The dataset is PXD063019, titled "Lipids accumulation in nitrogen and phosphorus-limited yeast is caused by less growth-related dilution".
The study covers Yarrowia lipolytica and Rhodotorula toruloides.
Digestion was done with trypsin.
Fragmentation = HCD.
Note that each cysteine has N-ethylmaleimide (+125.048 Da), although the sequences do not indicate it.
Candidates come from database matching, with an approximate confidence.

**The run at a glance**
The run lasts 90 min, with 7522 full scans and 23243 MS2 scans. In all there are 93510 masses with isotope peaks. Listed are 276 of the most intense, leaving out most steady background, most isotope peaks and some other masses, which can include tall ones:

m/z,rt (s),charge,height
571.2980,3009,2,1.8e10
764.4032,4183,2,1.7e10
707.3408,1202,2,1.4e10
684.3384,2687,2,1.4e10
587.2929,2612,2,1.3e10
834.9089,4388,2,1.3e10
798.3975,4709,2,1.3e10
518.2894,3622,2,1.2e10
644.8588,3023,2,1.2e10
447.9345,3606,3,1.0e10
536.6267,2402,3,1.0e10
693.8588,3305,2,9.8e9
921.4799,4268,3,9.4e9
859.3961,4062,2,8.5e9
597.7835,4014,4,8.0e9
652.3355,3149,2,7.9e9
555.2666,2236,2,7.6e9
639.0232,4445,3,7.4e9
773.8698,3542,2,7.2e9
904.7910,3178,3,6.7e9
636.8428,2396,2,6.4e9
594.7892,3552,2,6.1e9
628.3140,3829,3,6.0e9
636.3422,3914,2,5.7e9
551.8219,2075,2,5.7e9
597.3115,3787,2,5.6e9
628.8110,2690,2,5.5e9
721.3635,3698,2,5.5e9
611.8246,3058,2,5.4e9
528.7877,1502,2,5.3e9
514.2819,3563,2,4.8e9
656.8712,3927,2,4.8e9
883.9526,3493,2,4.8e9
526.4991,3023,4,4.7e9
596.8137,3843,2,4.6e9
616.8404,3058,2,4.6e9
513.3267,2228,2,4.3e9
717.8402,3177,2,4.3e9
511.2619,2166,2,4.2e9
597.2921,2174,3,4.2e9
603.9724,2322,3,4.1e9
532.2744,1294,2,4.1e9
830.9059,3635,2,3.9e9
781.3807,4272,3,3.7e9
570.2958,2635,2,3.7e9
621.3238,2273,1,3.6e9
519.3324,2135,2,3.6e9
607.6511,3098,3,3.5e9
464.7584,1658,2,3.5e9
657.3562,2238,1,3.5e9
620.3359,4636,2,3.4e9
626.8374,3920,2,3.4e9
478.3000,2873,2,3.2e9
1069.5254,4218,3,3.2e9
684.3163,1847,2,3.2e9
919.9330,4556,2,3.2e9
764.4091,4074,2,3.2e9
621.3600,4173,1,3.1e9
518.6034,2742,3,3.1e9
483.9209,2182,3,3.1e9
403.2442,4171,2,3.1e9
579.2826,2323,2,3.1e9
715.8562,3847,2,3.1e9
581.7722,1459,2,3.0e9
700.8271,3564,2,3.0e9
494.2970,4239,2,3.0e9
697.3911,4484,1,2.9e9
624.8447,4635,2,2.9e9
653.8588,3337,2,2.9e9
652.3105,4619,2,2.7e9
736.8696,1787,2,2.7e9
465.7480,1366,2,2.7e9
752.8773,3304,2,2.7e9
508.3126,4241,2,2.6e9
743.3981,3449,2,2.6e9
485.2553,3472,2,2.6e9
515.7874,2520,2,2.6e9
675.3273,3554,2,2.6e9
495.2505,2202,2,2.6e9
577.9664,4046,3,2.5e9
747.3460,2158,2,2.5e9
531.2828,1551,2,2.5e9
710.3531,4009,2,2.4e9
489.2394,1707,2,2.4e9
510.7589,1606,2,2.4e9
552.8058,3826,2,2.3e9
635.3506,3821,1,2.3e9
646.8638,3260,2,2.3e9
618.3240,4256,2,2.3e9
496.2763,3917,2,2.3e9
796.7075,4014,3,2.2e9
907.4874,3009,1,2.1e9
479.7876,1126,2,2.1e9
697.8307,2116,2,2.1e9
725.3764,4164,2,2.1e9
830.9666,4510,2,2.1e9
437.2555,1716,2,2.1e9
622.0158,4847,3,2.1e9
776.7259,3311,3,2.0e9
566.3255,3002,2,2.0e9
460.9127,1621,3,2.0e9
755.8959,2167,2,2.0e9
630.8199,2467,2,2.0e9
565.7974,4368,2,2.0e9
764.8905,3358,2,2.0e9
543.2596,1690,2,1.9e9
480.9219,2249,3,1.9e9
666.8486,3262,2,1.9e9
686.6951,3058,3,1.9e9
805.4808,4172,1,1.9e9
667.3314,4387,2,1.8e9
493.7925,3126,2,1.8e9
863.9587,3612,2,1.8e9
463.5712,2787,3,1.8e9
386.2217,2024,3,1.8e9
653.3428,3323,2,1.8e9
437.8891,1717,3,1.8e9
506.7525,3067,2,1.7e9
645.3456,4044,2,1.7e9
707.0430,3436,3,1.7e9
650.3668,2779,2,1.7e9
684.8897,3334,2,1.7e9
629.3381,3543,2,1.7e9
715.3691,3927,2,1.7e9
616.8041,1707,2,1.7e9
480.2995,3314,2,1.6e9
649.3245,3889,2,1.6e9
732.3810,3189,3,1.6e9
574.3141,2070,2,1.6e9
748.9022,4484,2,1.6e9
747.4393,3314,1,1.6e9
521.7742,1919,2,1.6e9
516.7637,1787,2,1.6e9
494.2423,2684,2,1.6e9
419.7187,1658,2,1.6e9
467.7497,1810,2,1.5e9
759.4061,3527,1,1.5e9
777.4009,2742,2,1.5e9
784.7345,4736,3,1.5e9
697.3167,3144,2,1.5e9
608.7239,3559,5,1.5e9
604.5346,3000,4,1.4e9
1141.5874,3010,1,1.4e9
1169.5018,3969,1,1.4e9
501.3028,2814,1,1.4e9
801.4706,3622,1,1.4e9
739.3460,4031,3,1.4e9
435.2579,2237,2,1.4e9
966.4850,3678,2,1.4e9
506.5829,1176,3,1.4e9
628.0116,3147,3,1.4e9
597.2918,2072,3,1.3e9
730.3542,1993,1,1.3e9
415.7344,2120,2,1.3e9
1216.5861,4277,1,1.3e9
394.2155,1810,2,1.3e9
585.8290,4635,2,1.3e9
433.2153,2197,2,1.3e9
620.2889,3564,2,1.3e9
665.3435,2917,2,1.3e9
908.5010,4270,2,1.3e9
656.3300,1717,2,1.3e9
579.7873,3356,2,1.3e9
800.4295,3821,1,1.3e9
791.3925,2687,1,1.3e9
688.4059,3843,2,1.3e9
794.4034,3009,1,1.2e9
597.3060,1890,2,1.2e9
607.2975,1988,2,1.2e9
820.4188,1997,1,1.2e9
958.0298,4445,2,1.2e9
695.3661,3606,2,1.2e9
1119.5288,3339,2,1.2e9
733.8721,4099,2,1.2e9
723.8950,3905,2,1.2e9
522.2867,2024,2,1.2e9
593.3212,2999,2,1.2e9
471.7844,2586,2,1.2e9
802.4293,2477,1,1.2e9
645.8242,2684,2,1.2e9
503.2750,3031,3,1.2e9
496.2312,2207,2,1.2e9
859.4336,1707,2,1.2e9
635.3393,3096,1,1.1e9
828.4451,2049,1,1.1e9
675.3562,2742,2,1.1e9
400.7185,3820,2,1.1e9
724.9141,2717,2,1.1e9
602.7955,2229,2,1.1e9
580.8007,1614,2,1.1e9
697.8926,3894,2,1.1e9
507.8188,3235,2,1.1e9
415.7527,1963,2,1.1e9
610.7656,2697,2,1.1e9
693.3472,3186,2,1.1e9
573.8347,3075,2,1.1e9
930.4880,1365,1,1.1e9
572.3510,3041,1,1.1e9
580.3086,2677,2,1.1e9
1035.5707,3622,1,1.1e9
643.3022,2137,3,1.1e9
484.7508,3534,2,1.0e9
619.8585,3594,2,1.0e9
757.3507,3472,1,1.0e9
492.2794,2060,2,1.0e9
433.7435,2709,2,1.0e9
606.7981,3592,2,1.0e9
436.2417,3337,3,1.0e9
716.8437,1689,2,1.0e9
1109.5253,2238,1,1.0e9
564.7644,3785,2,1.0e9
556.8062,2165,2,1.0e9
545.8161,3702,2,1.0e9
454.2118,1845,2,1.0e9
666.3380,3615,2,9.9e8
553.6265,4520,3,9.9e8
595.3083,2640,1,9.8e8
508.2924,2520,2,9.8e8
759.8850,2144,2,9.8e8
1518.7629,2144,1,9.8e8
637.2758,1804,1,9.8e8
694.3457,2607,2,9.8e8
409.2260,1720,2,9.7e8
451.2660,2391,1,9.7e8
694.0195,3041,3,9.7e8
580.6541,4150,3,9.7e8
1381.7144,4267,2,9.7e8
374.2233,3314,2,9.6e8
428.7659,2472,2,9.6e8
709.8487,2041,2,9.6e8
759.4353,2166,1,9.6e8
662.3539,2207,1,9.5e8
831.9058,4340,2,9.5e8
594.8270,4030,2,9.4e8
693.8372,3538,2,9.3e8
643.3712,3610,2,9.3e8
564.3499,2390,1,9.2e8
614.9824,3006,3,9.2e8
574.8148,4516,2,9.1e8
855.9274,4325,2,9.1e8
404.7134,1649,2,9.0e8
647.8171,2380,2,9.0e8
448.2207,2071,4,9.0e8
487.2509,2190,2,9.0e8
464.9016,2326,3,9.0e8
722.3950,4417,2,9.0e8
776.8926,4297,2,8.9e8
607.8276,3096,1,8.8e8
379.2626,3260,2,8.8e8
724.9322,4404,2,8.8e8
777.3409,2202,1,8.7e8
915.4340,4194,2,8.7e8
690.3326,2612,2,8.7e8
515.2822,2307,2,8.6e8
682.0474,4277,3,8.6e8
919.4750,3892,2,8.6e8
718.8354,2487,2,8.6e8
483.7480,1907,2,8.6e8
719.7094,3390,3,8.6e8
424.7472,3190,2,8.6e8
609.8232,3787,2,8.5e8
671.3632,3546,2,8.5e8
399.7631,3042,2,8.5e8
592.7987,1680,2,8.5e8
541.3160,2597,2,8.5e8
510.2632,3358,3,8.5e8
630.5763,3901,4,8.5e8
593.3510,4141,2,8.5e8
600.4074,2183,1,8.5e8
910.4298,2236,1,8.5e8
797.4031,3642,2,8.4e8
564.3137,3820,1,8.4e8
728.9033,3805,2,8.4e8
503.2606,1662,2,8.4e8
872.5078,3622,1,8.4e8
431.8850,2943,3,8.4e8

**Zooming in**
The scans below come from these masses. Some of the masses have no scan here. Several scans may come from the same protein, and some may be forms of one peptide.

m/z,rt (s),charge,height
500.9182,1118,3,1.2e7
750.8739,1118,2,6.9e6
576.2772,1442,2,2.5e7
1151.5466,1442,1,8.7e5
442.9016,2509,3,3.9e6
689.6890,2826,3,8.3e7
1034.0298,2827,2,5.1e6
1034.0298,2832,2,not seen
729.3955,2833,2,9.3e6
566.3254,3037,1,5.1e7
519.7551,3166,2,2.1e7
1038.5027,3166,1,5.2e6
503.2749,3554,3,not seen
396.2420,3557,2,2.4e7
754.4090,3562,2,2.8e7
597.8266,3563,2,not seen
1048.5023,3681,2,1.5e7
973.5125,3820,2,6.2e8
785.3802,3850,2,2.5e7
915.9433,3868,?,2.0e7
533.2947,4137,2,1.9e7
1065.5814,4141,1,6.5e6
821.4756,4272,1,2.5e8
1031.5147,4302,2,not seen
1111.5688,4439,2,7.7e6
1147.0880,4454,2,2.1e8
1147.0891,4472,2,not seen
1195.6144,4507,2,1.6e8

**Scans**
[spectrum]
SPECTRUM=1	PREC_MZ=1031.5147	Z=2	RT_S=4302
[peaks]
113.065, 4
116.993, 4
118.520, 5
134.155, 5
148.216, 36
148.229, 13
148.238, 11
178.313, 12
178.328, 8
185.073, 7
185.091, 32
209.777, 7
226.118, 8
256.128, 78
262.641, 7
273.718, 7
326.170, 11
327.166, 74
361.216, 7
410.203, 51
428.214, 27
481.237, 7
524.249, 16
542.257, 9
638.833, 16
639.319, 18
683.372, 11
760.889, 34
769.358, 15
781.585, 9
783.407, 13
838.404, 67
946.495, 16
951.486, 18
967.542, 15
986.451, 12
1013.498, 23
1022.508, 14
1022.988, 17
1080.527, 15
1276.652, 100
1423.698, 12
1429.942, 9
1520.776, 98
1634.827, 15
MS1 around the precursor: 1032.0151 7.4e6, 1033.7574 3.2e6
First choice: [Acetyl]-AAAATNPFPVELPQDHDVK
Match probability: 99%
Peaks accounted for:
185.091,b2
226.118,int. PQ
256.128,b3
326.170,int. PVE
327.166,b4
410.203,b5-H2O
428.214,b5
481.237,y4-NH3
524.249,b6-H2O
542.257,b6
638.833,y11++
639.319,b7
683.372,int. PFPVEL
760.889,y13++
769.358,b8-NH3
838.404,y7
951.486,y8
1022.508,p-H2O++
1022.988,p-NH3++
1080.527,y9
1276.652,y11
1423.698,y12
1520.776,y13
1634.827,y14

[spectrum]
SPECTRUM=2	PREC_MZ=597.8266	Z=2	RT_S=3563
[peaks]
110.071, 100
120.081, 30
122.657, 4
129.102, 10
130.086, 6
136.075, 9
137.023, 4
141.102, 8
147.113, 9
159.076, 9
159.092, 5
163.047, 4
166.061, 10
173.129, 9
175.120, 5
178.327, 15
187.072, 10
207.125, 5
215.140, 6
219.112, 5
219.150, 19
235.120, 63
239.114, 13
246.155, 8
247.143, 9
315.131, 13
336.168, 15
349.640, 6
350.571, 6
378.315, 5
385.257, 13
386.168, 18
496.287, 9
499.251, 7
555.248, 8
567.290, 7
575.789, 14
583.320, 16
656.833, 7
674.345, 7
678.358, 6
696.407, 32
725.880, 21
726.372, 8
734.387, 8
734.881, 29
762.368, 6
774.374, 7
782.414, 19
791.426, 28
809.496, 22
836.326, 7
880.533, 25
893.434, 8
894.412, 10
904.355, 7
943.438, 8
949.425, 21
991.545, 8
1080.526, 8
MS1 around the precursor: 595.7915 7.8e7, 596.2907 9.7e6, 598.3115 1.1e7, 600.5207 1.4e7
First choice: DAQALLAEHVK
Match probability: 99%
Peaks accounted for:
110.071,imm. H
129.102,y1-H2O
130.086,y1-NH3
147.113,y1
159.076,a2
187.072,b2
315.131,b3
386.168,b4
496.287,y9-NH3++
499.251,b5
583.320,y5
696.407,y6
809.496,y7
880.533,y8
991.545,y9-NH3

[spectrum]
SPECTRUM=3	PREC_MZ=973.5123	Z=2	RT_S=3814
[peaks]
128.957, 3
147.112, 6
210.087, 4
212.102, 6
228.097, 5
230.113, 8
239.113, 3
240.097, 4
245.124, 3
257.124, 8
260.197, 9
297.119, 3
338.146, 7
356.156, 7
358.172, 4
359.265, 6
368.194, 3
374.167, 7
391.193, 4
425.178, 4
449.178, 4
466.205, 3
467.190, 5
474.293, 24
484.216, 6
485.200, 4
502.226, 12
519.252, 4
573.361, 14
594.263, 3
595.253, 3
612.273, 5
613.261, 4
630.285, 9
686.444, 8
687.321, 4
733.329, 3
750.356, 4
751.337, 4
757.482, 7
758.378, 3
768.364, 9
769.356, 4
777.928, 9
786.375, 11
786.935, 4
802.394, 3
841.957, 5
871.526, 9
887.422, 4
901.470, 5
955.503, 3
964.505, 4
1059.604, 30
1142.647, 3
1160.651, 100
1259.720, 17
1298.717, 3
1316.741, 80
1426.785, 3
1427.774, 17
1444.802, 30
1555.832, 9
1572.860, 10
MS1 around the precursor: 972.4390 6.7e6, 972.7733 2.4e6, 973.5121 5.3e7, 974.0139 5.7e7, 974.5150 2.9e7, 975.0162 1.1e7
First choice: GSTQQQGVTSTNALVDVIK
Match probability: 99%
Peaks accounted for:
147.112,y1
212.102,int. TQ-H2O
228.097,b3-H2O
230.113,int. TQ
257.124,int. QQ
260.197,y2
356.156,b4-H2O
358.172,int. TQQ
359.265,y3
374.167,b4
474.293,y4
484.216,b5-H2O
485.200,b5-NH3
502.226,b5
573.361,y5
612.273,b6-H2O
613.261,b6-NH3
630.285,b6
686.444,y6
757.482,y7
758.378,a8
768.364,b8-H2O
777.928,y15-H2O++
786.375,b8
786.935,y15++
841.957,y16-H2O++
871.526,y8
887.422,b9
964.505,p-H2O++
1059.604,y10
1142.647,y11-H2O
1160.651,y11
1259.720,y12
1316.741,y13
1426.785,y14-H2O
1427.774,y14-NH3
1444.802,y14
1555.832,y15-NH3
1572.860,y15

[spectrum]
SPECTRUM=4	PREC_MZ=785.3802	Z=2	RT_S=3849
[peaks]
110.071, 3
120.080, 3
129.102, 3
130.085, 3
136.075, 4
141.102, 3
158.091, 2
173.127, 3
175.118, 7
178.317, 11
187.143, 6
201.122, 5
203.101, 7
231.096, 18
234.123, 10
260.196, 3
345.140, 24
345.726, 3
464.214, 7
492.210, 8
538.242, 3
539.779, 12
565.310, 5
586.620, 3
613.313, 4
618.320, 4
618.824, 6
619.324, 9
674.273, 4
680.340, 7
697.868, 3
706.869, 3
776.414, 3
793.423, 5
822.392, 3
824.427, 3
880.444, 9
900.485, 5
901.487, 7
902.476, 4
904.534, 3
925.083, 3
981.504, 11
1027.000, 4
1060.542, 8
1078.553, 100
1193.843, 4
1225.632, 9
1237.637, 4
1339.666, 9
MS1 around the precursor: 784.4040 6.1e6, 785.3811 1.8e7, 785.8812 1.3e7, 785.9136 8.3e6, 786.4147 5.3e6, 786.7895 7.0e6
First choice: TENFPTSIDTFAAR
Match probability: 99%
Peaks accounted for:
120.080,imm. F
158.091,y1-NH3
173.127,int. SI-CO
175.118,y1
201.122,int. SI
203.101,a2
231.096,b2
345.140,b3
464.214,a4
492.210,b4
539.779,y10++
565.310,y5
613.313,y11++
680.340,y6
793.423,y7
880.444,y8
981.504,y9
1060.542,y10-H2O
1078.553,y10
1225.632,y11
1339.666,y12

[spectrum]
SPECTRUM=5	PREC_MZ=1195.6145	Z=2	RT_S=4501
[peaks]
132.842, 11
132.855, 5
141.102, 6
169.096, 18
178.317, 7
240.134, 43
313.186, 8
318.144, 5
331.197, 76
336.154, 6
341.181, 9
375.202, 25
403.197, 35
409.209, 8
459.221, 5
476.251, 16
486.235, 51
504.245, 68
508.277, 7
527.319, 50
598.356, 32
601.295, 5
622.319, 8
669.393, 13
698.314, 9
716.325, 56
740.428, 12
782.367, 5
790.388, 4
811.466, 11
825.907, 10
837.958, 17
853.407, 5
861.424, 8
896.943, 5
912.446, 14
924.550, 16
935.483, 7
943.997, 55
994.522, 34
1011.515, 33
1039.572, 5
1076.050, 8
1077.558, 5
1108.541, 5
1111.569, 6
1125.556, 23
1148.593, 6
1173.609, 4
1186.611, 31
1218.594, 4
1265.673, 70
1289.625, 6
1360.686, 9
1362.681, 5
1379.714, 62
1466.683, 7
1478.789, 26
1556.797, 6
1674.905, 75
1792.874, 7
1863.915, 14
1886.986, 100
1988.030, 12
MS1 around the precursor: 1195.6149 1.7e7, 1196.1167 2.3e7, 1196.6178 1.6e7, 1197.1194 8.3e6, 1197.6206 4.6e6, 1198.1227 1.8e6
First choice: PAAYTPDPVVNPEDLAAAAPVPSK
Match probability: 99%
Peaks accounted for:
141.102,a2
169.096,b2
240.134,b3
313.186,y3-H2O
318.144,int. AYT-H2O
331.197,y3
336.154,int. AYT
375.202,a4
403.197,b4
409.209,int. PDPV
476.251,a5
486.235,b5-H2O
504.245,b5
508.277,int. PDPVV
527.319,y5
598.356,y6
601.295,b6
622.319,int. PDPVVN
669.393,y7
698.314,b7-H2O
716.325,b7
740.428,y8
811.466,y9
837.958,y17++
912.446,b9
924.550,y10
935.483,y19-NH3++
943.997,y19++
994.522,y20++
1011.515,b10
1039.572,y11
1076.050,y21++
1111.569,y22++
1125.556,b11
1186.611,p-H2O++
1265.673,y13
1362.681,y14-NH3
1379.714,y14
1466.683,b14
1478.789,y15
1674.905,y17
1792.874,b18
1863.915,b19
1886.986,y19
1988.030,y20

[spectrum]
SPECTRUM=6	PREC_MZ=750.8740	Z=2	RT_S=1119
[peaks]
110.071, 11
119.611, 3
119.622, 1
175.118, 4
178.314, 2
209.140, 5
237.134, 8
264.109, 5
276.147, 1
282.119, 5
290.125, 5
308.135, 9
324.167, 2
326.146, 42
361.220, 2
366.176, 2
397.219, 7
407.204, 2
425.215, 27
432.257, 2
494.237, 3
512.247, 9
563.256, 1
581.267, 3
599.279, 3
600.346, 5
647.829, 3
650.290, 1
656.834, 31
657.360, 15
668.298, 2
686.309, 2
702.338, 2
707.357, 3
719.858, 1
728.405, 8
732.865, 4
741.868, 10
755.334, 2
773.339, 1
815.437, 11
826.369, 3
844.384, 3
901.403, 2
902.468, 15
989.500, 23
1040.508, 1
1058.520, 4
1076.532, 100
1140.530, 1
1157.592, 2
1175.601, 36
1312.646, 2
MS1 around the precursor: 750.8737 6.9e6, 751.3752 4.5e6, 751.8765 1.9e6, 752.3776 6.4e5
First choice: STHVSSSSAGPAASVR
Match probability: 99%
Peaks accounted for:
110.071,imm. H
175.118,y1
209.140,int. HV-CO
237.134,int. HV
308.135,b3-H2O
324.167,int. HVS
326.146,b3
361.220,y3
397.219,a4
407.204,b4-H2O
425.215,b4
432.257,y4
494.237,b5-H2O
512.247,b5
581.267,b6-H2O
599.279,b6
600.346,y6
647.829,y14-H2O++
656.834,y14++
668.298,b7-H2O
686.309,b7
707.357,y15++
728.405,y8
741.868,p-H2O++
755.334,b8-H2O
773.339,b8
815.437,y9
826.369,b9-H2O
844.384,b9
901.403,b10
902.468,y10
989.500,y11
1058.520,y12-H2O
1076.532,y12
1140.530,b13
1157.592,y13-H2O
1175.601,y13

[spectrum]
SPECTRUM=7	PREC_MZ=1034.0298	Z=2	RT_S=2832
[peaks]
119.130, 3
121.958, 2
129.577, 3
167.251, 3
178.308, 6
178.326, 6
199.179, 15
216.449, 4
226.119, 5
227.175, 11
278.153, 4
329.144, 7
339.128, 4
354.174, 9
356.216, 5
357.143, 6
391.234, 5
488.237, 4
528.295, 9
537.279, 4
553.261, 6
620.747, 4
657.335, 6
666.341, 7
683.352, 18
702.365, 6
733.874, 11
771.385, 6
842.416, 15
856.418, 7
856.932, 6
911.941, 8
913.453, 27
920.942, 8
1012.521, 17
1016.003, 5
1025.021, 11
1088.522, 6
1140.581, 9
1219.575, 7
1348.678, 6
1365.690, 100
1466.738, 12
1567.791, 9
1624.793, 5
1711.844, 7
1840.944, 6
First choice: IIESGTTPQQVAANEHLMK
Match probability: 99%
Peaks accounted for:
199.179,a2
226.119,int. PQ
227.175,b2
278.153,y2
354.174,int. PQQ
356.216,b3
391.234,y3
528.295,y4
657.335,y5
683.352,y12++
702.365,b7
733.874,y13++
771.385,y6
842.416,y7
856.418,y16++
911.941,y17-H2O++
913.453,y8
920.942,y17++
1012.521,y9
1025.021,p-H2O++
1140.581,y10
1365.690,y12
1466.738,y13
1567.791,y14
1624.793,y15
1711.844,y16

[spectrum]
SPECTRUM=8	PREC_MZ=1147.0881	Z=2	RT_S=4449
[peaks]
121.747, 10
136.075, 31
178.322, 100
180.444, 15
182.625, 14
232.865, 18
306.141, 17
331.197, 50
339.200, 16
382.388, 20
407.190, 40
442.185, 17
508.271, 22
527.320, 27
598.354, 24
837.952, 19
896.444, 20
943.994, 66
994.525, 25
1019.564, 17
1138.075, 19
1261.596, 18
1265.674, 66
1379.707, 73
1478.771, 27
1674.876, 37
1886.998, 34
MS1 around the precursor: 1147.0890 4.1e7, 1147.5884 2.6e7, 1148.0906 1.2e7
Against scan 5, this peptide measures about 97.05 Da lighter. Recurring here: that scan's y13, y14, y15, y17, y17++, y19, y19++ and y20++. Moved by the same mass: that scan's b4 to 306.141 (b3 here), b5 to 407.190 (b4 here).
First choice: AAYTPDPVVNPEDLAAAAPVPSK
Match probability: 90%
Peaks accounted for:
136.075,imm. Y
306.141,b3
331.197,y3
339.200,int. AAPV
407.190,b4
527.320,y5
598.354,y6
837.952,y17++
896.444,b9-H2O
943.994,y19++
994.525,y20++
1138.075,p-H2O++
1265.674,y13
1379.707,y14
1478.771,y15
1674.876,y17
1886.998,y19

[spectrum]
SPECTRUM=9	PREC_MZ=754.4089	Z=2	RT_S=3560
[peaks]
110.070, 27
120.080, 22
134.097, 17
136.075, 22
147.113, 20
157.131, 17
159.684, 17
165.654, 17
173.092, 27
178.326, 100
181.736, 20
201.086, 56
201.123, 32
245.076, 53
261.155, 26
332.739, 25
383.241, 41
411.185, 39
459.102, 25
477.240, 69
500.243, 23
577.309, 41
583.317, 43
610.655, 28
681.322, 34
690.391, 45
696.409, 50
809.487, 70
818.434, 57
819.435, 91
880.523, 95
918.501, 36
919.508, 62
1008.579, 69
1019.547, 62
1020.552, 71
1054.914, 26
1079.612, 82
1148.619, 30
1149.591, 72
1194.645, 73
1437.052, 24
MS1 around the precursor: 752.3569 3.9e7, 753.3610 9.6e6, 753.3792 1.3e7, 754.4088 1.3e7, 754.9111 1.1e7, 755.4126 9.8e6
Relative to scan 2, this peptide measures about 313.16 Da heavier. The peaks in common include scan 2's y1, y5, y6, y7 and y8. Shifted by that mass: that scan's b2 to 500.243 (b5 here).
First choice: EALDAQALLAEHVK
Match probability: 99%
Peaks accounted for:
110.070,imm. H
147.113,y1
173.092,a2
201.086,b2
383.241,y3
411.185,b4-H2O
500.243,b5
583.317,y5
681.322,b7-H2O
696.409,y6
809.487,y7
880.523,y8
1008.579,y9
1079.612,y10
1194.645,y11

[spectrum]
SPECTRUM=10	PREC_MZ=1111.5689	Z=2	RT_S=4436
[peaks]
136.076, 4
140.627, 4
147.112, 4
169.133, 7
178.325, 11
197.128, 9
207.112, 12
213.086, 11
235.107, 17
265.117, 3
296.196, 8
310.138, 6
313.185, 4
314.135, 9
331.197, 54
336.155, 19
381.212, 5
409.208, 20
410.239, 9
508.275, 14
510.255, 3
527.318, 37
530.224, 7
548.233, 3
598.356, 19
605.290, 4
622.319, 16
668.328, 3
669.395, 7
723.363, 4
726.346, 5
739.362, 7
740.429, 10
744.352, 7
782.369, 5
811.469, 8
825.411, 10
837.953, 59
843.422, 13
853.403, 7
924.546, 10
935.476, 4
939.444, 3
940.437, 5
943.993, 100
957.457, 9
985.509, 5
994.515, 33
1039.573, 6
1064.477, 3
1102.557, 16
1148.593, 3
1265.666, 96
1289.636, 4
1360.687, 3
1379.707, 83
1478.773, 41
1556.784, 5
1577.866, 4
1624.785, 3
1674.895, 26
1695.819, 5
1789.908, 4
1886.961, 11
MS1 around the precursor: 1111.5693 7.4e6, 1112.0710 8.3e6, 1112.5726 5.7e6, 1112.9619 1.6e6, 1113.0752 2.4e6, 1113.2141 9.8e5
Compared with scan 8, the neutral mass is about 71.04 Da lighter. The peaks in common include scan 8's y13, y14, y15, y17, y17++, y19, y19++ and y20++. Shifted by that mass: scan 8's b3 to 235.107 (b2 here), b4 to 336.155 (b3 here).
First choice: AYTPDPVVNPEDLAAAAPVPSK
Match probability: 99%
Peaks accounted for:
136.076,imm. Y
147.112,y1
169.133,int. PV-CO
197.128,int. PV
207.112,a2
213.086,int. PD
235.107,b2
265.117,int. YT
296.196,int. PVV
310.138,int. PDP
313.185,y3-H2O
314.135,int. TPD
331.197,y3
336.155,b3
381.212,int. PVPS
409.208,int. PDPV
410.239,int. PVVN
508.275,int. PDPVV
527.318,y5
530.224,b5-H2O
548.233,b5
598.356,y6
622.319,int. PDPVVN
669.395,y7
726.346,b7-H2O
740.429,y8
744.352,b7
811.469,y9
825.411,b8-H2O
837.953,y17++
843.422,b8
924.546,y10
935.476,y19-NH3++
939.444,b9-H2O
940.437,b9-NH3
943.993,y19++
957.457,b9
985.509,y20-H2O++
994.515,y20++
1039.573,y11
1102.557,p-H2O++
1265.666,y13
1379.707,y14
1478.773,y15
1577.866,y16
1624.785,b16
1674.895,y17
1695.819,b17
1789.908,y18
1886.961,y19

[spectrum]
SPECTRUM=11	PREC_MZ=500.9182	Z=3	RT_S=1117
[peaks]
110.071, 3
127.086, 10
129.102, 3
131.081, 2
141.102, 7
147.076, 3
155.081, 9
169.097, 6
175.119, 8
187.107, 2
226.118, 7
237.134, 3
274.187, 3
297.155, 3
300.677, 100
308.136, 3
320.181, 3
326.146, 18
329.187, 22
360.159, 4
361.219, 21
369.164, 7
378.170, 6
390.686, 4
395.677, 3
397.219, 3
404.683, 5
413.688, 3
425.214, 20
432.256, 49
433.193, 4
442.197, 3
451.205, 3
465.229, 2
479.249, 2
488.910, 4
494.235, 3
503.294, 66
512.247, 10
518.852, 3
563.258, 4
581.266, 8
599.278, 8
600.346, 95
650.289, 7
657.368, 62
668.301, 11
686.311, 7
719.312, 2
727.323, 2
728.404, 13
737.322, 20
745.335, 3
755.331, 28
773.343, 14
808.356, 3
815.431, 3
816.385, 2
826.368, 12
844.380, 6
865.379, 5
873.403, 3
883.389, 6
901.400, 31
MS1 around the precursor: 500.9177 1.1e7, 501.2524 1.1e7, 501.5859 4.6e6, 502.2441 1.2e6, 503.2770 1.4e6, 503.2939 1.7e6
Same neutral mass as scan 6, at another charge and at about the same time. Recurring here: scan 6's b9, b10, y1, y3, y4, y6, y8 and y9.
First choice: STHVSSSSAGPAASVR
Match probability: 99%
Peaks accounted for:
110.071,imm. H
127.086,int. GP-CO
141.102,int. PA-CO
155.081,int. GP
169.097,int. PA
175.119,y1
187.107,int. VS
226.118,int. AGP
237.134,int. HV
274.187,y2
297.155,int. AGPA
300.677,y6++
308.136,b3-H2O
320.181,y7-H2O++
326.146,b3
329.187,y7++
361.219,y3
378.170,b8-H2O++
397.219,a4
413.688,b9-H2O++
425.214,b4
432.256,y4
442.197,b10-H2O++
451.205,b10++
494.235,b5-H2O
503.294,y5
512.247,b5
581.266,b6-H2O
599.278,b6
600.346,y6
657.368,y7
668.301,b7-H2O
686.311,b7
728.404,y8
755.331,b8-H2O
773.343,b8
815.431,y9
816.385,a9
826.368,b9-H2O
844.380,b9
873.403,a10
883.389,b10-H2O
901.400,b10

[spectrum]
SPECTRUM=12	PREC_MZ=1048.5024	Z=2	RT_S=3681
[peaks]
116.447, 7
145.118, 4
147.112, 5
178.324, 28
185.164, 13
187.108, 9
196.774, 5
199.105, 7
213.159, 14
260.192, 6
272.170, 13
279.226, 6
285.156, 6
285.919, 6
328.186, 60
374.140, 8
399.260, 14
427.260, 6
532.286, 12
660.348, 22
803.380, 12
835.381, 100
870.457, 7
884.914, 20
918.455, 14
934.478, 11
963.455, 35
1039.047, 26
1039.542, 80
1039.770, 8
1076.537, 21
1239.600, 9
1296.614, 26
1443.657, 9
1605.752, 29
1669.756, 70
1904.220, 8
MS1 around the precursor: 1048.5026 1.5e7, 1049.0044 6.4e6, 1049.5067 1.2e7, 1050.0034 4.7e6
First choice: LVDVPEM[Oxidation]GYLSTDQPYPR
Match probability: 99%
Peaks accounted for:
185.164,a2
213.159,b2
272.170,y2
328.186,b3
374.140,int. PEM[Oxidation]
399.260,a4
427.260,b4
532.286,y4
660.348,y5
803.380,y14-CH4SO++
835.381,y14++
884.914,y15++
963.455,y8
1076.537,y9
1239.600,y10
1296.614,y11
1443.657,y12
1605.752,y14-CH4SO
1669.756,y14

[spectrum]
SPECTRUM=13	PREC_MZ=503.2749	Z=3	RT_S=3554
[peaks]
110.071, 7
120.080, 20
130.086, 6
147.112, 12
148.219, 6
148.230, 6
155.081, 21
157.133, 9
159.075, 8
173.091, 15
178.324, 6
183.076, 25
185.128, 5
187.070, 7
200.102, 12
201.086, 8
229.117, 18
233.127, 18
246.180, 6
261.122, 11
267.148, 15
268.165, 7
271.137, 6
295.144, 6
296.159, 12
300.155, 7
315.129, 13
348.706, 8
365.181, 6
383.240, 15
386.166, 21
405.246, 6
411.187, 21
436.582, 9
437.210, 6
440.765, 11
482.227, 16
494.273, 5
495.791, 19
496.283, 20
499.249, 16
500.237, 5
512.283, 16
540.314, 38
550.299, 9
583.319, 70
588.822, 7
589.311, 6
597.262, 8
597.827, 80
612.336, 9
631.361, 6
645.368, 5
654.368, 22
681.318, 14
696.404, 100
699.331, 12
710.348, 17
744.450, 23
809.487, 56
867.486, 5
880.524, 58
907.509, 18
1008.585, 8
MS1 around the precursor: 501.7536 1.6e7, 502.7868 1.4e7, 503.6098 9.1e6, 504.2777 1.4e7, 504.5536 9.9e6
The same neutral mass as scan 9, in a different charge state and at about the same time. Shared peaks include that scan's b5, y1, y3, y5, y6, y7, y8 and y9.
First choice: EALDAQALLAEHVK
Match probability: 99%
Peaks accounted for:
110.071,imm. H
130.086,y1-NH3
147.112,y1
157.133,int. AL-CO
159.075,int. DA-CO
173.091,a2
183.076,b2-H2O
185.128,int. AL
187.070,int. DA
200.102,int. AQ
201.086,b2
229.117,int. LD
246.180,y2
296.159,b3-H2O
300.155,int. ALD
315.129,int. DAQ
348.706,y6++
383.240,y3
386.166,int. DAQA
405.246,y7++
411.187,b4-H2O
436.582,y12+++
437.210,int. AEHV
440.765,y8++
482.227,b5-H2O
494.273,y4-H2O
495.791,y9-H2O++
496.283,y9-NH3++
500.237,b5
512.283,y4
540.314,y10++
583.319,y5
588.822,y11-H2O++
589.311,y11-NH3++
597.827,y11++
645.368,y12-H2O++
654.368,y12++
681.318,b7-H2O
696.404,y6
699.331,b7
809.487,y7
880.524,y8
1008.585,y9

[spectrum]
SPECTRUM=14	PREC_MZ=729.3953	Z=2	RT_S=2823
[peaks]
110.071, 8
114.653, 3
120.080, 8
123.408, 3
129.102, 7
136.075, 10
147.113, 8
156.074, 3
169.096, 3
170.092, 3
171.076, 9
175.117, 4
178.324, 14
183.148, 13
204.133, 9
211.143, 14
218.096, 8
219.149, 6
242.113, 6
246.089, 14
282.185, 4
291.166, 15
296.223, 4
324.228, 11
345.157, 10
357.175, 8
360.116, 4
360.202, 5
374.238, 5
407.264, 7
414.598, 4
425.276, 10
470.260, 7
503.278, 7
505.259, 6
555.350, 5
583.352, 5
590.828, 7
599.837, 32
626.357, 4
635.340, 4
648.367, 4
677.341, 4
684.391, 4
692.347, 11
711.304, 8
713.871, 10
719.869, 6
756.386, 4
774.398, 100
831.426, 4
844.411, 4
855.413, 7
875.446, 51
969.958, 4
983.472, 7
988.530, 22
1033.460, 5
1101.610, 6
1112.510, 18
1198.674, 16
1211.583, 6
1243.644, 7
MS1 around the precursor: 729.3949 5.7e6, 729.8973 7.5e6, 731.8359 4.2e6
First choice: STAPLLTPPSSSATK
Match probability: 99%
Peaks accounted for:
129.102,y1-H2O
147.113,y1
169.096,int. AP
171.076,b2-H2O
183.148,int. PL-CO
211.143,int. PL
242.113,b3-H2O
324.228,int. PLL
357.175,b4
425.276,int. PLLT
470.260,b5
590.828,y12-H2O++
599.837,y12++
677.341,y7
684.391,b7
756.386,y8-H2O
774.398,y8
875.446,y9
988.530,y10
1101.610,y11
1198.674,y12

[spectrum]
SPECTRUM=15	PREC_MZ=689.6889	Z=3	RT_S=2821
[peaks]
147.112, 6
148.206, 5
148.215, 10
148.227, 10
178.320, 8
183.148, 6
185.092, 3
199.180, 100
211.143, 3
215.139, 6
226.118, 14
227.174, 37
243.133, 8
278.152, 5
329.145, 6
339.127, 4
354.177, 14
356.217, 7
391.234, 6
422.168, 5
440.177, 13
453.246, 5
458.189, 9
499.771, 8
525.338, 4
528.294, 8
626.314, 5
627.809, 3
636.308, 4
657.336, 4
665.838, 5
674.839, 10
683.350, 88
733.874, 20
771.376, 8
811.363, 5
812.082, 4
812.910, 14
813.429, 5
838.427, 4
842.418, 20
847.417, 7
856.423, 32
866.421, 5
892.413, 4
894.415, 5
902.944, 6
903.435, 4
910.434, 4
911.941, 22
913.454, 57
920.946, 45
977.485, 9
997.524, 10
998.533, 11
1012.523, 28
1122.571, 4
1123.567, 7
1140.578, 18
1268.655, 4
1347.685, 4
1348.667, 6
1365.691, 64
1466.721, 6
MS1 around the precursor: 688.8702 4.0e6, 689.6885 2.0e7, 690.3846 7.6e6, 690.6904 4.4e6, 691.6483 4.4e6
The same neutral mass as scan 7, in a different charge state and at about the same time. The peaks in common include that scan's y8, y9, y10, y12, y12++, y13++, y16++ and y17++.
First choice: IIESGTTPQQVAANEHLMK
Match probability: 99%
Peaks accounted for:
147.112,y1
199.180,a2
215.139,int. IE-CO
226.118,int. PQ
227.174,b2
243.133,int. IE
278.152,y2
354.177,int. PQQ
356.217,b3
391.234,y3
453.246,int. PQQV
528.294,y4
626.314,y11-NH3++
657.336,y5
674.839,y12-NH3++
683.350,y12++
733.874,y13++
771.376,y6
812.910,y15++
842.418,y7
847.417,y16-H2O++
856.423,y16++
911.941,y17-H2O++
913.454,y8
920.946,y17++
977.485,y18++
1012.523,y9
1122.571,y10-H2O
1140.578,y10
1347.685,y12-H2O
1348.667,y12-NH3
1365.691,y12

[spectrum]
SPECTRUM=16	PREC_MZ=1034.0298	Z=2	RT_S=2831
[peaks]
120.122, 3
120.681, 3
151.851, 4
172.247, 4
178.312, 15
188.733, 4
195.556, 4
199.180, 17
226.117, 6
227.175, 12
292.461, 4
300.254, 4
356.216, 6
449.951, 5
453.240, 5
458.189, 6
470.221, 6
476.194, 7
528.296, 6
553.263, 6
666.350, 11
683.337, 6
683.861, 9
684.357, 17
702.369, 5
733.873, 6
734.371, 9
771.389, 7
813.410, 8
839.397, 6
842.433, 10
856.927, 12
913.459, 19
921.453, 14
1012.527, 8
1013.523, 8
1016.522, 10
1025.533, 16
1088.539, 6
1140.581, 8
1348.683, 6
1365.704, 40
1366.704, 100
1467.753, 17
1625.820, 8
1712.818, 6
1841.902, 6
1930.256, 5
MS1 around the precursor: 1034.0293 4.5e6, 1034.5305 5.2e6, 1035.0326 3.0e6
Same precursor as scan 7 and at about the same time. The peaks in common include scan 7's y4, y6, y7, y8, y9, y10, y12 and y13++.
First choice: IIESGTTPQQVAANEHLMK
Match probability: 99%
Peaks accounted for:
199.180,a2
227.175,b2
356.216,b3
528.296,y4
684.357,b7-H2O
702.369,b7
733.873,y13++
734.371,y13++ 13C
771.389,y6
842.433,y7
913.459,y8
1012.527,y9
1013.523,y9 13C
1025.533,p-NH3++
1140.581,y10
1348.683,y12-NH3
1365.704,y12

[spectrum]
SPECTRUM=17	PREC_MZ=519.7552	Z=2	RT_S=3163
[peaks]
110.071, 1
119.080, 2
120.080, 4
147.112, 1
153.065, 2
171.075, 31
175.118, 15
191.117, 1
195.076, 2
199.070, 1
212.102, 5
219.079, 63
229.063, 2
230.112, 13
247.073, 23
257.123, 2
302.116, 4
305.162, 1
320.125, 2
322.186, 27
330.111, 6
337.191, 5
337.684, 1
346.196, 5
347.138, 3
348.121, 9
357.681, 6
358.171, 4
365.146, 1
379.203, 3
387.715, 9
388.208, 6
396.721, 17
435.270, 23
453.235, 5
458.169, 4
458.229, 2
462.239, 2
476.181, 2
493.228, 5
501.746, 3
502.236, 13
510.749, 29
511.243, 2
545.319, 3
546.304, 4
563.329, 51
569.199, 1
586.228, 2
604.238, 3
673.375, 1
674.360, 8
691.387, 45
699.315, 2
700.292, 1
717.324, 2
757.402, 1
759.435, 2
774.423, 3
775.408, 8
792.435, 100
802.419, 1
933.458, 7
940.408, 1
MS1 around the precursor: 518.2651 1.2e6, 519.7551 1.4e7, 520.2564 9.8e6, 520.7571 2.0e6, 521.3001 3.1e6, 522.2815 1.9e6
First choice: DMTQQIFR
Match probability: 99%
Peaks accounted for:
120.080,imm. F
175.118,y1
212.102,int. TQ-H2O
219.079,a2
229.063,b2-H2O
230.112,int. TQ
247.073,b2
257.123,int. QQ
305.162,y2-NH3
320.125,a3
322.186,y2
330.111,b3-H2O
337.684,y5-NH3++
346.196,y5++
348.121,b3
358.171,int. TQQ
387.715,y6-H2O++
388.208,y6-NH3++
396.721,y6++
435.270,y3
453.235,y7-H2O++
458.169,b4-H2O
462.239,y7++
476.181,b4
510.749,p-H2O++
511.243,p-NH3++
545.319,y4-H2O
546.304,y4-NH3
563.329,y4
586.228,b5-H2O
604.238,b5
674.360,y5-NH3
691.387,y5
699.315,b6-H2O
700.292,b6-NH3
717.324,b6
774.423,y6-H2O
775.408,y6-NH3
792.435,y6

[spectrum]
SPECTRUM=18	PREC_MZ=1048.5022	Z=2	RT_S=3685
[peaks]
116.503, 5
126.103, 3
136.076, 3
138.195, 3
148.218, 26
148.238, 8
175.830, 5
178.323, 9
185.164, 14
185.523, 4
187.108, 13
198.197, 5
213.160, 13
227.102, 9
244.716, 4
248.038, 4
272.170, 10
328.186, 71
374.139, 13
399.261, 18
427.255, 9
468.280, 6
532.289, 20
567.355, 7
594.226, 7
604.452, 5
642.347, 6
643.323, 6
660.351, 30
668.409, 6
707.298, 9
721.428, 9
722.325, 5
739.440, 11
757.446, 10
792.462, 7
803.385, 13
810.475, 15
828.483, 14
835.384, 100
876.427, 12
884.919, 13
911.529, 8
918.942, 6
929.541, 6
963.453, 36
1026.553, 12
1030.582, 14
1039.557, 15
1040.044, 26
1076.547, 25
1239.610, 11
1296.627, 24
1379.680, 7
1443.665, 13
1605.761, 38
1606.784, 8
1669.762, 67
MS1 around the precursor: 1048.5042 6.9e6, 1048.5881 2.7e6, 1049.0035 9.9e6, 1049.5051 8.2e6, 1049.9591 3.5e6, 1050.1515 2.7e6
The same precursor as scan 12 and at about the same time. Recurring here: scan 12's y8, y9, y10, y11, y12, y14, y14++ and y15++.
First choice: LVDVPEM[Oxidation]GYLSTDQPYPR
Match probability: 99%
Peaks accounted for:
136.076,imm. Y
185.164,a2
213.160,b2
227.102,int. PE
272.170,y2
328.186,b3
374.139,int. PEM[Oxidation]
399.261,a4
427.255,b4
532.289,y4
594.226,int. PEM[Oxidation]GY
643.323,y5-NH3
660.351,y5
722.325,y12++
803.385,y14-CH4SO++
835.384,y14++
876.427,y7
884.919,y15++
963.453,y8
1076.547,y9
1239.610,y10
1296.627,y11
1443.665,y12
1605.761,y14-CH4SO
1669.762,y14

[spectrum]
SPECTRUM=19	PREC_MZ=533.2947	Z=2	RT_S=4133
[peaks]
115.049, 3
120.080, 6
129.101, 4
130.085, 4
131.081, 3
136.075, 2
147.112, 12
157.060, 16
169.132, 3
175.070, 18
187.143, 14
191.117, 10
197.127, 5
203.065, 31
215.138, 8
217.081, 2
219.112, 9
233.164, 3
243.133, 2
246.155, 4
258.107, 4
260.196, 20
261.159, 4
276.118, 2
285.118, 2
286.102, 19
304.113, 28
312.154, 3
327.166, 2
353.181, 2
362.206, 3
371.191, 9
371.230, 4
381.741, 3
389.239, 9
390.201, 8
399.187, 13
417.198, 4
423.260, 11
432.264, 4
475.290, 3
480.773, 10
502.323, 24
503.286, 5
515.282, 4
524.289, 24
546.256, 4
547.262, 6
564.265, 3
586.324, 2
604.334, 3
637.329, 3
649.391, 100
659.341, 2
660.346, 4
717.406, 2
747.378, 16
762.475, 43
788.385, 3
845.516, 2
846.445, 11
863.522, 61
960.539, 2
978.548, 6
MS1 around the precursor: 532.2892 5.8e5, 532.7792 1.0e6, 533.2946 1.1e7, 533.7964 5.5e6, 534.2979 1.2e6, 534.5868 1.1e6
First choice: SDTLFLEIK
Match probability: 99%
Peaks accounted for:
120.080,imm. F
129.101,y1-H2O
130.085,y1-NH3
147.112,y1
175.070,a2
187.143,int. TL-CO
197.127,int. TL-H2O
203.065,b2
215.138,int. TL
217.081,int. DT
233.164,int. LF-CO
243.133,int. LE
260.196,y2
261.159,int. LF
276.118,a3
286.102,b3-H2O
304.113,b3
362.206,int. TLF
371.230,y3-H2O
381.741,y6++
389.239,y3
390.201,int. FLE
399.187,b4-H2O
417.198,b4
423.260,y7-H2O++
432.264,y7++
475.290,int. TLFL
480.773,y8-H2O++
502.323,y4
503.286,int. LFLE
524.289,p-H2O++
546.256,b5-H2O
564.265,b5
649.391,y5
659.341,b6-H2O
762.475,y6
788.385,b7-H2O
845.516,y7-H2O
863.522,y7
960.539,y8-H2O
978.548,y8

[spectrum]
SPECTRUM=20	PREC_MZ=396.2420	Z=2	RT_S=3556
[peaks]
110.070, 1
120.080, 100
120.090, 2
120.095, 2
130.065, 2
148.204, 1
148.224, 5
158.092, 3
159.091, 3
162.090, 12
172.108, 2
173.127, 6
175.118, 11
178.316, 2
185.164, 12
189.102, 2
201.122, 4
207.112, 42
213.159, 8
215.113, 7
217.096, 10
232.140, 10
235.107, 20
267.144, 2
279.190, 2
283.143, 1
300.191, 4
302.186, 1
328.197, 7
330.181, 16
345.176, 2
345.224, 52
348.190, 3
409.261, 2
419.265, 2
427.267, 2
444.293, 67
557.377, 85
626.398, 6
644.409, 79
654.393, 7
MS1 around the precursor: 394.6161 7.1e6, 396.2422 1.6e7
First choice: FSLVIGR
Match probability: 99%
Peaks accounted for:
120.080,imm. F
158.092,y1-NH3
173.127,int. SL-CO
175.118,y1
185.164,int. LV-CO
201.122,int. SL
207.112,a2
213.159,int. LV
215.113,y2-NH3
217.096,b2-H2O
232.140,y2
235.107,b2
279.190,y5++
300.191,int. SLV
328.197,y3-NH3
330.181,b3-H2O
345.224,y3
348.190,b3
427.267,y4-NH3
444.293,y4
557.377,y5
626.398,y6-H2O
644.409,y6

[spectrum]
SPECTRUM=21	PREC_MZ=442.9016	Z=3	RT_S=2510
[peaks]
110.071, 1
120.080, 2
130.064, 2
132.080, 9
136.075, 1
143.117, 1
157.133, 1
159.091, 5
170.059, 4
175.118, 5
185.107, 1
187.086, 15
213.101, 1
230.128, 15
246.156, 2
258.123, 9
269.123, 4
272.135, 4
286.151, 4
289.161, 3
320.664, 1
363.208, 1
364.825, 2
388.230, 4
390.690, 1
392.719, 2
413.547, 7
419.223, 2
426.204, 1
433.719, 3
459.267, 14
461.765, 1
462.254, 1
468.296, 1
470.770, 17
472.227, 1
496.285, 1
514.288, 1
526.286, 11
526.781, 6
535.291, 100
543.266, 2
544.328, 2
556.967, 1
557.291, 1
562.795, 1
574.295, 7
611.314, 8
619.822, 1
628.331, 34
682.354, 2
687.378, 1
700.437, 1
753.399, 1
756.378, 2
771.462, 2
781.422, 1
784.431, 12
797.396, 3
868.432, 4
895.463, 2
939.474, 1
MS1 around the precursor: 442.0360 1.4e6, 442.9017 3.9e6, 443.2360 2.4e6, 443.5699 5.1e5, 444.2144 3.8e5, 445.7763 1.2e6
First choice: AWERPLDAVNR
Match probability: 99%
Peaks accounted for:
159.091,imm. W
175.118,y1
230.128,a2
258.123,b2
272.135,b4++
286.151,int. ER
289.161,y2
320.664,b5++
388.230,y3
392.719,y7++
419.223,y10+++
426.204,b7-NH3++
459.267,y4
461.765,y8-H2O++
462.254,y8-NH3++
470.770,y8++
472.227,int. WER
496.285,int. ERPL
526.286,y9-H2O++
526.781,y9-NH3++
535.291,y9++
543.266,b4
574.295,y5
619.822,y10-NH3++
628.331,y10++
687.378,y6
753.399,b6
784.431,y7
868.432,b7
939.474,b8

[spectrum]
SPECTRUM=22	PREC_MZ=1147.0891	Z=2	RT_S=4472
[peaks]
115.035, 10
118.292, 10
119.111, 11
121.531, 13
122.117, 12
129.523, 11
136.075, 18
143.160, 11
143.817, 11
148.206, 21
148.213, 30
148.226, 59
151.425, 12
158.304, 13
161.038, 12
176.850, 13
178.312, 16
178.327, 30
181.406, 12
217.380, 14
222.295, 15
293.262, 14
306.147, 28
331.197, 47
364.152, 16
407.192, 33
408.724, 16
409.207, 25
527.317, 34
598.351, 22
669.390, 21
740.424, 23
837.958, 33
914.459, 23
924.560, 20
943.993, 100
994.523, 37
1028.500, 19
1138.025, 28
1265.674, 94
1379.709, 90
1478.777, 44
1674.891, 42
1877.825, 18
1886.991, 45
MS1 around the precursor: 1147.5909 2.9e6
The same precursor as scan 8 and at about the same time. Shared peaks include scan 8's y13, y14, y15, y17, y17++, y19, y19++ and y20++.
First choice: AAYTPDPVVNPEDLAAAAPVPSK
Match probability: 99%
Peaks accounted for:
136.075,imm. Y
306.147,b3
331.197,y3
407.192,b4
409.207,int. PDPV
527.317,y5
598.351,y6
669.390,y7
740.424,y8
837.958,y17++
914.459,b9
924.560,y10
943.993,y19++
994.523,y20++
1028.500,b10
1265.674,y13
1379.709,y14
1478.777,y15
1674.891,y17
1886.991,y19

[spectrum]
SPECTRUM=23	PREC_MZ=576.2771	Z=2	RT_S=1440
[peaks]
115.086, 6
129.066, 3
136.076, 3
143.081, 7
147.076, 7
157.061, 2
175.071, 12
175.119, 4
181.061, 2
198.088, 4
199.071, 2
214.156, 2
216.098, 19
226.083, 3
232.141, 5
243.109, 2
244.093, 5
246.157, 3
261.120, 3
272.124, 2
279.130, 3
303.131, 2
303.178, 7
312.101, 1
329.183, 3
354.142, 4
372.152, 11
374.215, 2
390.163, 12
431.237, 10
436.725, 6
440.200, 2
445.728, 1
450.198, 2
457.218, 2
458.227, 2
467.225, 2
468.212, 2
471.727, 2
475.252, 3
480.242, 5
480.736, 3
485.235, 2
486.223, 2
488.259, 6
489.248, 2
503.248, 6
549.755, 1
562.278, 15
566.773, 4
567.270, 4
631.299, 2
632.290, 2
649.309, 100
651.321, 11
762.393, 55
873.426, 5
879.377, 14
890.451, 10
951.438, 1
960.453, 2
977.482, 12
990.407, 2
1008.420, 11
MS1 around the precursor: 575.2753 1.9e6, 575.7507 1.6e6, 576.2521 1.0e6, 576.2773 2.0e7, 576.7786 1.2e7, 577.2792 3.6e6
First choice: SSSQISMQAGR
Match probability: 99%
Peaks accounted for:
129.066,int. AG
147.076,a2
157.061,b2-H2O
175.071,b2
175.119,y1
198.088,int. SQ-H2O
216.098,int. SQ
232.141,y2
244.093,b3-H2O
303.131,int. SSQ
303.178,y3
329.183,int. SQI
372.152,b4-H2O
390.163,b4
431.237,y4
436.725,y8-H2O++
445.728,y8++
475.252,a5
480.242,y9-H2O++
480.736,y9-NH3++
485.235,b5-H2O
486.223,b5-NH3
489.248,y9++
503.248,b5
562.278,y5
567.270,p-H2O++
631.299,y6-H2O
649.309,y6
762.393,y7
873.426,y8-NH3
890.451,y8
960.453,y9-NH3
977.482,y9
Probably mixed in: AAECYNQAR, 2+, precursor 575.75. Ions: b2 143.081, y2 246.157, b3 272.124, y3 374.215, y4 488.259, y5 651.321, y6 879.377, y7 1008.420

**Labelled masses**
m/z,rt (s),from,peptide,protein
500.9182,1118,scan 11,STHVSSSSAGPAASVR,Uncharacterized protein (A0A0K3CDK7)
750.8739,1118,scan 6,STHVSSSSAGPAASVR,Uncharacterized protein (A0A0K3CDK7)
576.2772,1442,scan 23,SSSQISMQAGR,Uncharacterized protein (A0A0K3CDK7)
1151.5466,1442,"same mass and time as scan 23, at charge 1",SSSQISMQAGR,Uncharacterized protein (A0A0K3CDK7)
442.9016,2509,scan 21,AWERPLDAVNR,Uncharacterized protein (A0A0K3CDK7)
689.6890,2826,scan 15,IIESGTTPQQVAANEHLMK,BY PROTMAP: gi|342319758|gb|EGU11705.1| putative Importin-alpha export receptor [Rhodotorula glutinis ATCC 204091] (A0A0K3CKF9)
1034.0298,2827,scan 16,IIESGTTPQQVAANEHLMK,BY PROTMAP: gi|342319758|gb|EGU11705.1| putative Importin-alpha export receptor [Rhodotorula glutinis ATCC 204091] (A0A0K3CKF9)
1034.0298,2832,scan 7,IIESGTTPQQVAANEHLMK,BY PROTMAP: gi|342319758|gb|EGU11705.1| putative Importin-alpha export receptor [Rhodotorula glutinis ATCC 204091] (A0A0K3CKF9)
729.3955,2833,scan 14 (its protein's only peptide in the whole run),STAPLLTPPSSSATK,"Glutamyl-tRNA(Gln) amidotransferase subunit A, mitochondrial (A0A0K3C7D5) (rests on one peptide)"
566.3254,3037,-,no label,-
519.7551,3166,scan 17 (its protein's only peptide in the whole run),DMTQQIFR,RHTO0S06e06018g1_1 (A0A061B421) (rests on one peptide)
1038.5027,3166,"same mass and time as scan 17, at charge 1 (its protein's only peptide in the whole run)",DMTQQIFR,RHTO0S06e06018g1_1 (A0A061B421) (rests on one peptide)
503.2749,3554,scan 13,EALDAQALLAEHVK,RHTO0S01e03444g1_1 (A0A061ADI5)
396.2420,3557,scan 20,FSLVIGR,RHTO0S01e03444g1_1 (A0A061ADI5)
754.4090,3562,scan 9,EALDAQALLAEHVK,RHTO0S01e03444g1_1 (A0A061ADI5)
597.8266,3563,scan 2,DAQALLAEHVK,RHTO0S01e03444g1_1 (A0A061ADI5)
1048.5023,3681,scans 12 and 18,LVDVPEM[Oxidation]GYLSTDQPYPR,BY PROTMAP: gi|472587278|gb|EMS24777.1| long-chain acyl-CoA synthetase [Rhodosporidium toruloides NP11] gi|647401205|emb|CDR47287.1| RHTO0S14e01618g1_1 [Rhodosporidium toruloides] (A0A0K3CA61)
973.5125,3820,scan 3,GSTQQQGVTSTNALVDVIK,BY PROTMAP: gi|342319758|gb|EGU11705.1| putative Importin-alpha export receptor [Rhodotorula glutinis ATCC 204091] (A0A0K3CKF9)
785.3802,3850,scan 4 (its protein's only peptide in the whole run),TENFPTSIDTFAAR,Cyclin-like protein (A0A0K3CB46) (rests on one peptide)
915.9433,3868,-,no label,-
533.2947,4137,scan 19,SDTLFLEIK,BY PROTMAP: gi|342319758|gb|EGU11705.1| putative Importin-alpha export receptor [Rhodotorula glutinis ATCC 204091] (A0A0K3CKF9)
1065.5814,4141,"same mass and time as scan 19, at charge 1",SDTLFLEIK,BY PROTMAP: gi|342319758|gb|EGU11705.1| putative Importin-alpha export receptor [Rhodotorula glutinis ATCC 204091] (A0A0K3CKF9)
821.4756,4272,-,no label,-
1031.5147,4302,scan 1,[Acetyl]-AAAATNPFPVELPQDHDVK,BY PROTMAP: gi|472587278|gb|EMS24777.1| long-chain acyl-CoA synthetase [Rhodosporidium toruloides NP11] gi|647401205|emb|CDR47287.1| RHTO0S14e01618g1_1 [Rhodosporidium toruloides] (A0A0K3CA61)
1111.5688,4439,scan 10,AYTPDPVVNPEDLAAAAPVPSK,Hypoxia induced protein conserved region-domain containing protein (A0A0K3CAR5)
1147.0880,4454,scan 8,AAYTPDPVVNPEDLAAAAPVPSK,Hypoxia induced protein conserved region-domain containing protein (A0A0K3CAR5)
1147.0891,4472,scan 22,AAYTPDPVVNPEDLAAAAPVPSK,Hypoxia induced protein conserved region-domain containing protein (A0A0K3CAR5)
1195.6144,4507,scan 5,PAAYTPDPVVNPEDLAAAAPVPSK,Hypoxia induced protein conserved region-domain containing protein (A0A0K3CAR5)

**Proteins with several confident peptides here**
- Scans 1, 12 and 18: 2 peptides of BY PROTMAP: gi|472587278|gb|EMS24777.1| long-chain acyl-CoA synthetase [Rhodosporidium toruloides NP11] gi|647401205|emb|CDR47287.1| RHTO0S14e01618g1_1 [Rhodosporidium toruloides] (FGENESH: predicted gene_2.567, A0A0K3CA61). These scans cover residues 2-20 and 477-494 of its 699 residues.
- Scans 2, 9, 13 and 20: 3 peptides of RHTO0S01e03444g1_1 (RHTO0S_01e03444g, A0A061ADI5). These scans cover residues 290-296 and 484-497 of its 612 residues.
- Scans 3, 7, 15, 16 and 19: 3 peptides of BY PROTMAP: gi|342319758|gb|EGU11705.1| putative Importin-alpha export receptor [Rhodotorula glutinis ATCC 204091] (FGENESH: predicted gene_6.484, A0A0K3CKF9). These scans cover residues 201-209, 482-500 and 600-618 of its 1023 residues.
- Scans 5, 8, 10 and 22: 3 peptides of Hypoxia induced protein conserved region-domain containing protein (FGENESH: predicted gene_3.285, A0A0K3CAR5). These scans cover residues 2-25 of its 139 residues.
- Scans 6, 11, 21 and 23: 3 peptides of Uncharacterized protein (FGENESH: predicted gene_5.404, A0A0K3CDK7). These scans cover residues 155-170, 211-221 and 535-545 of its 1115 residues.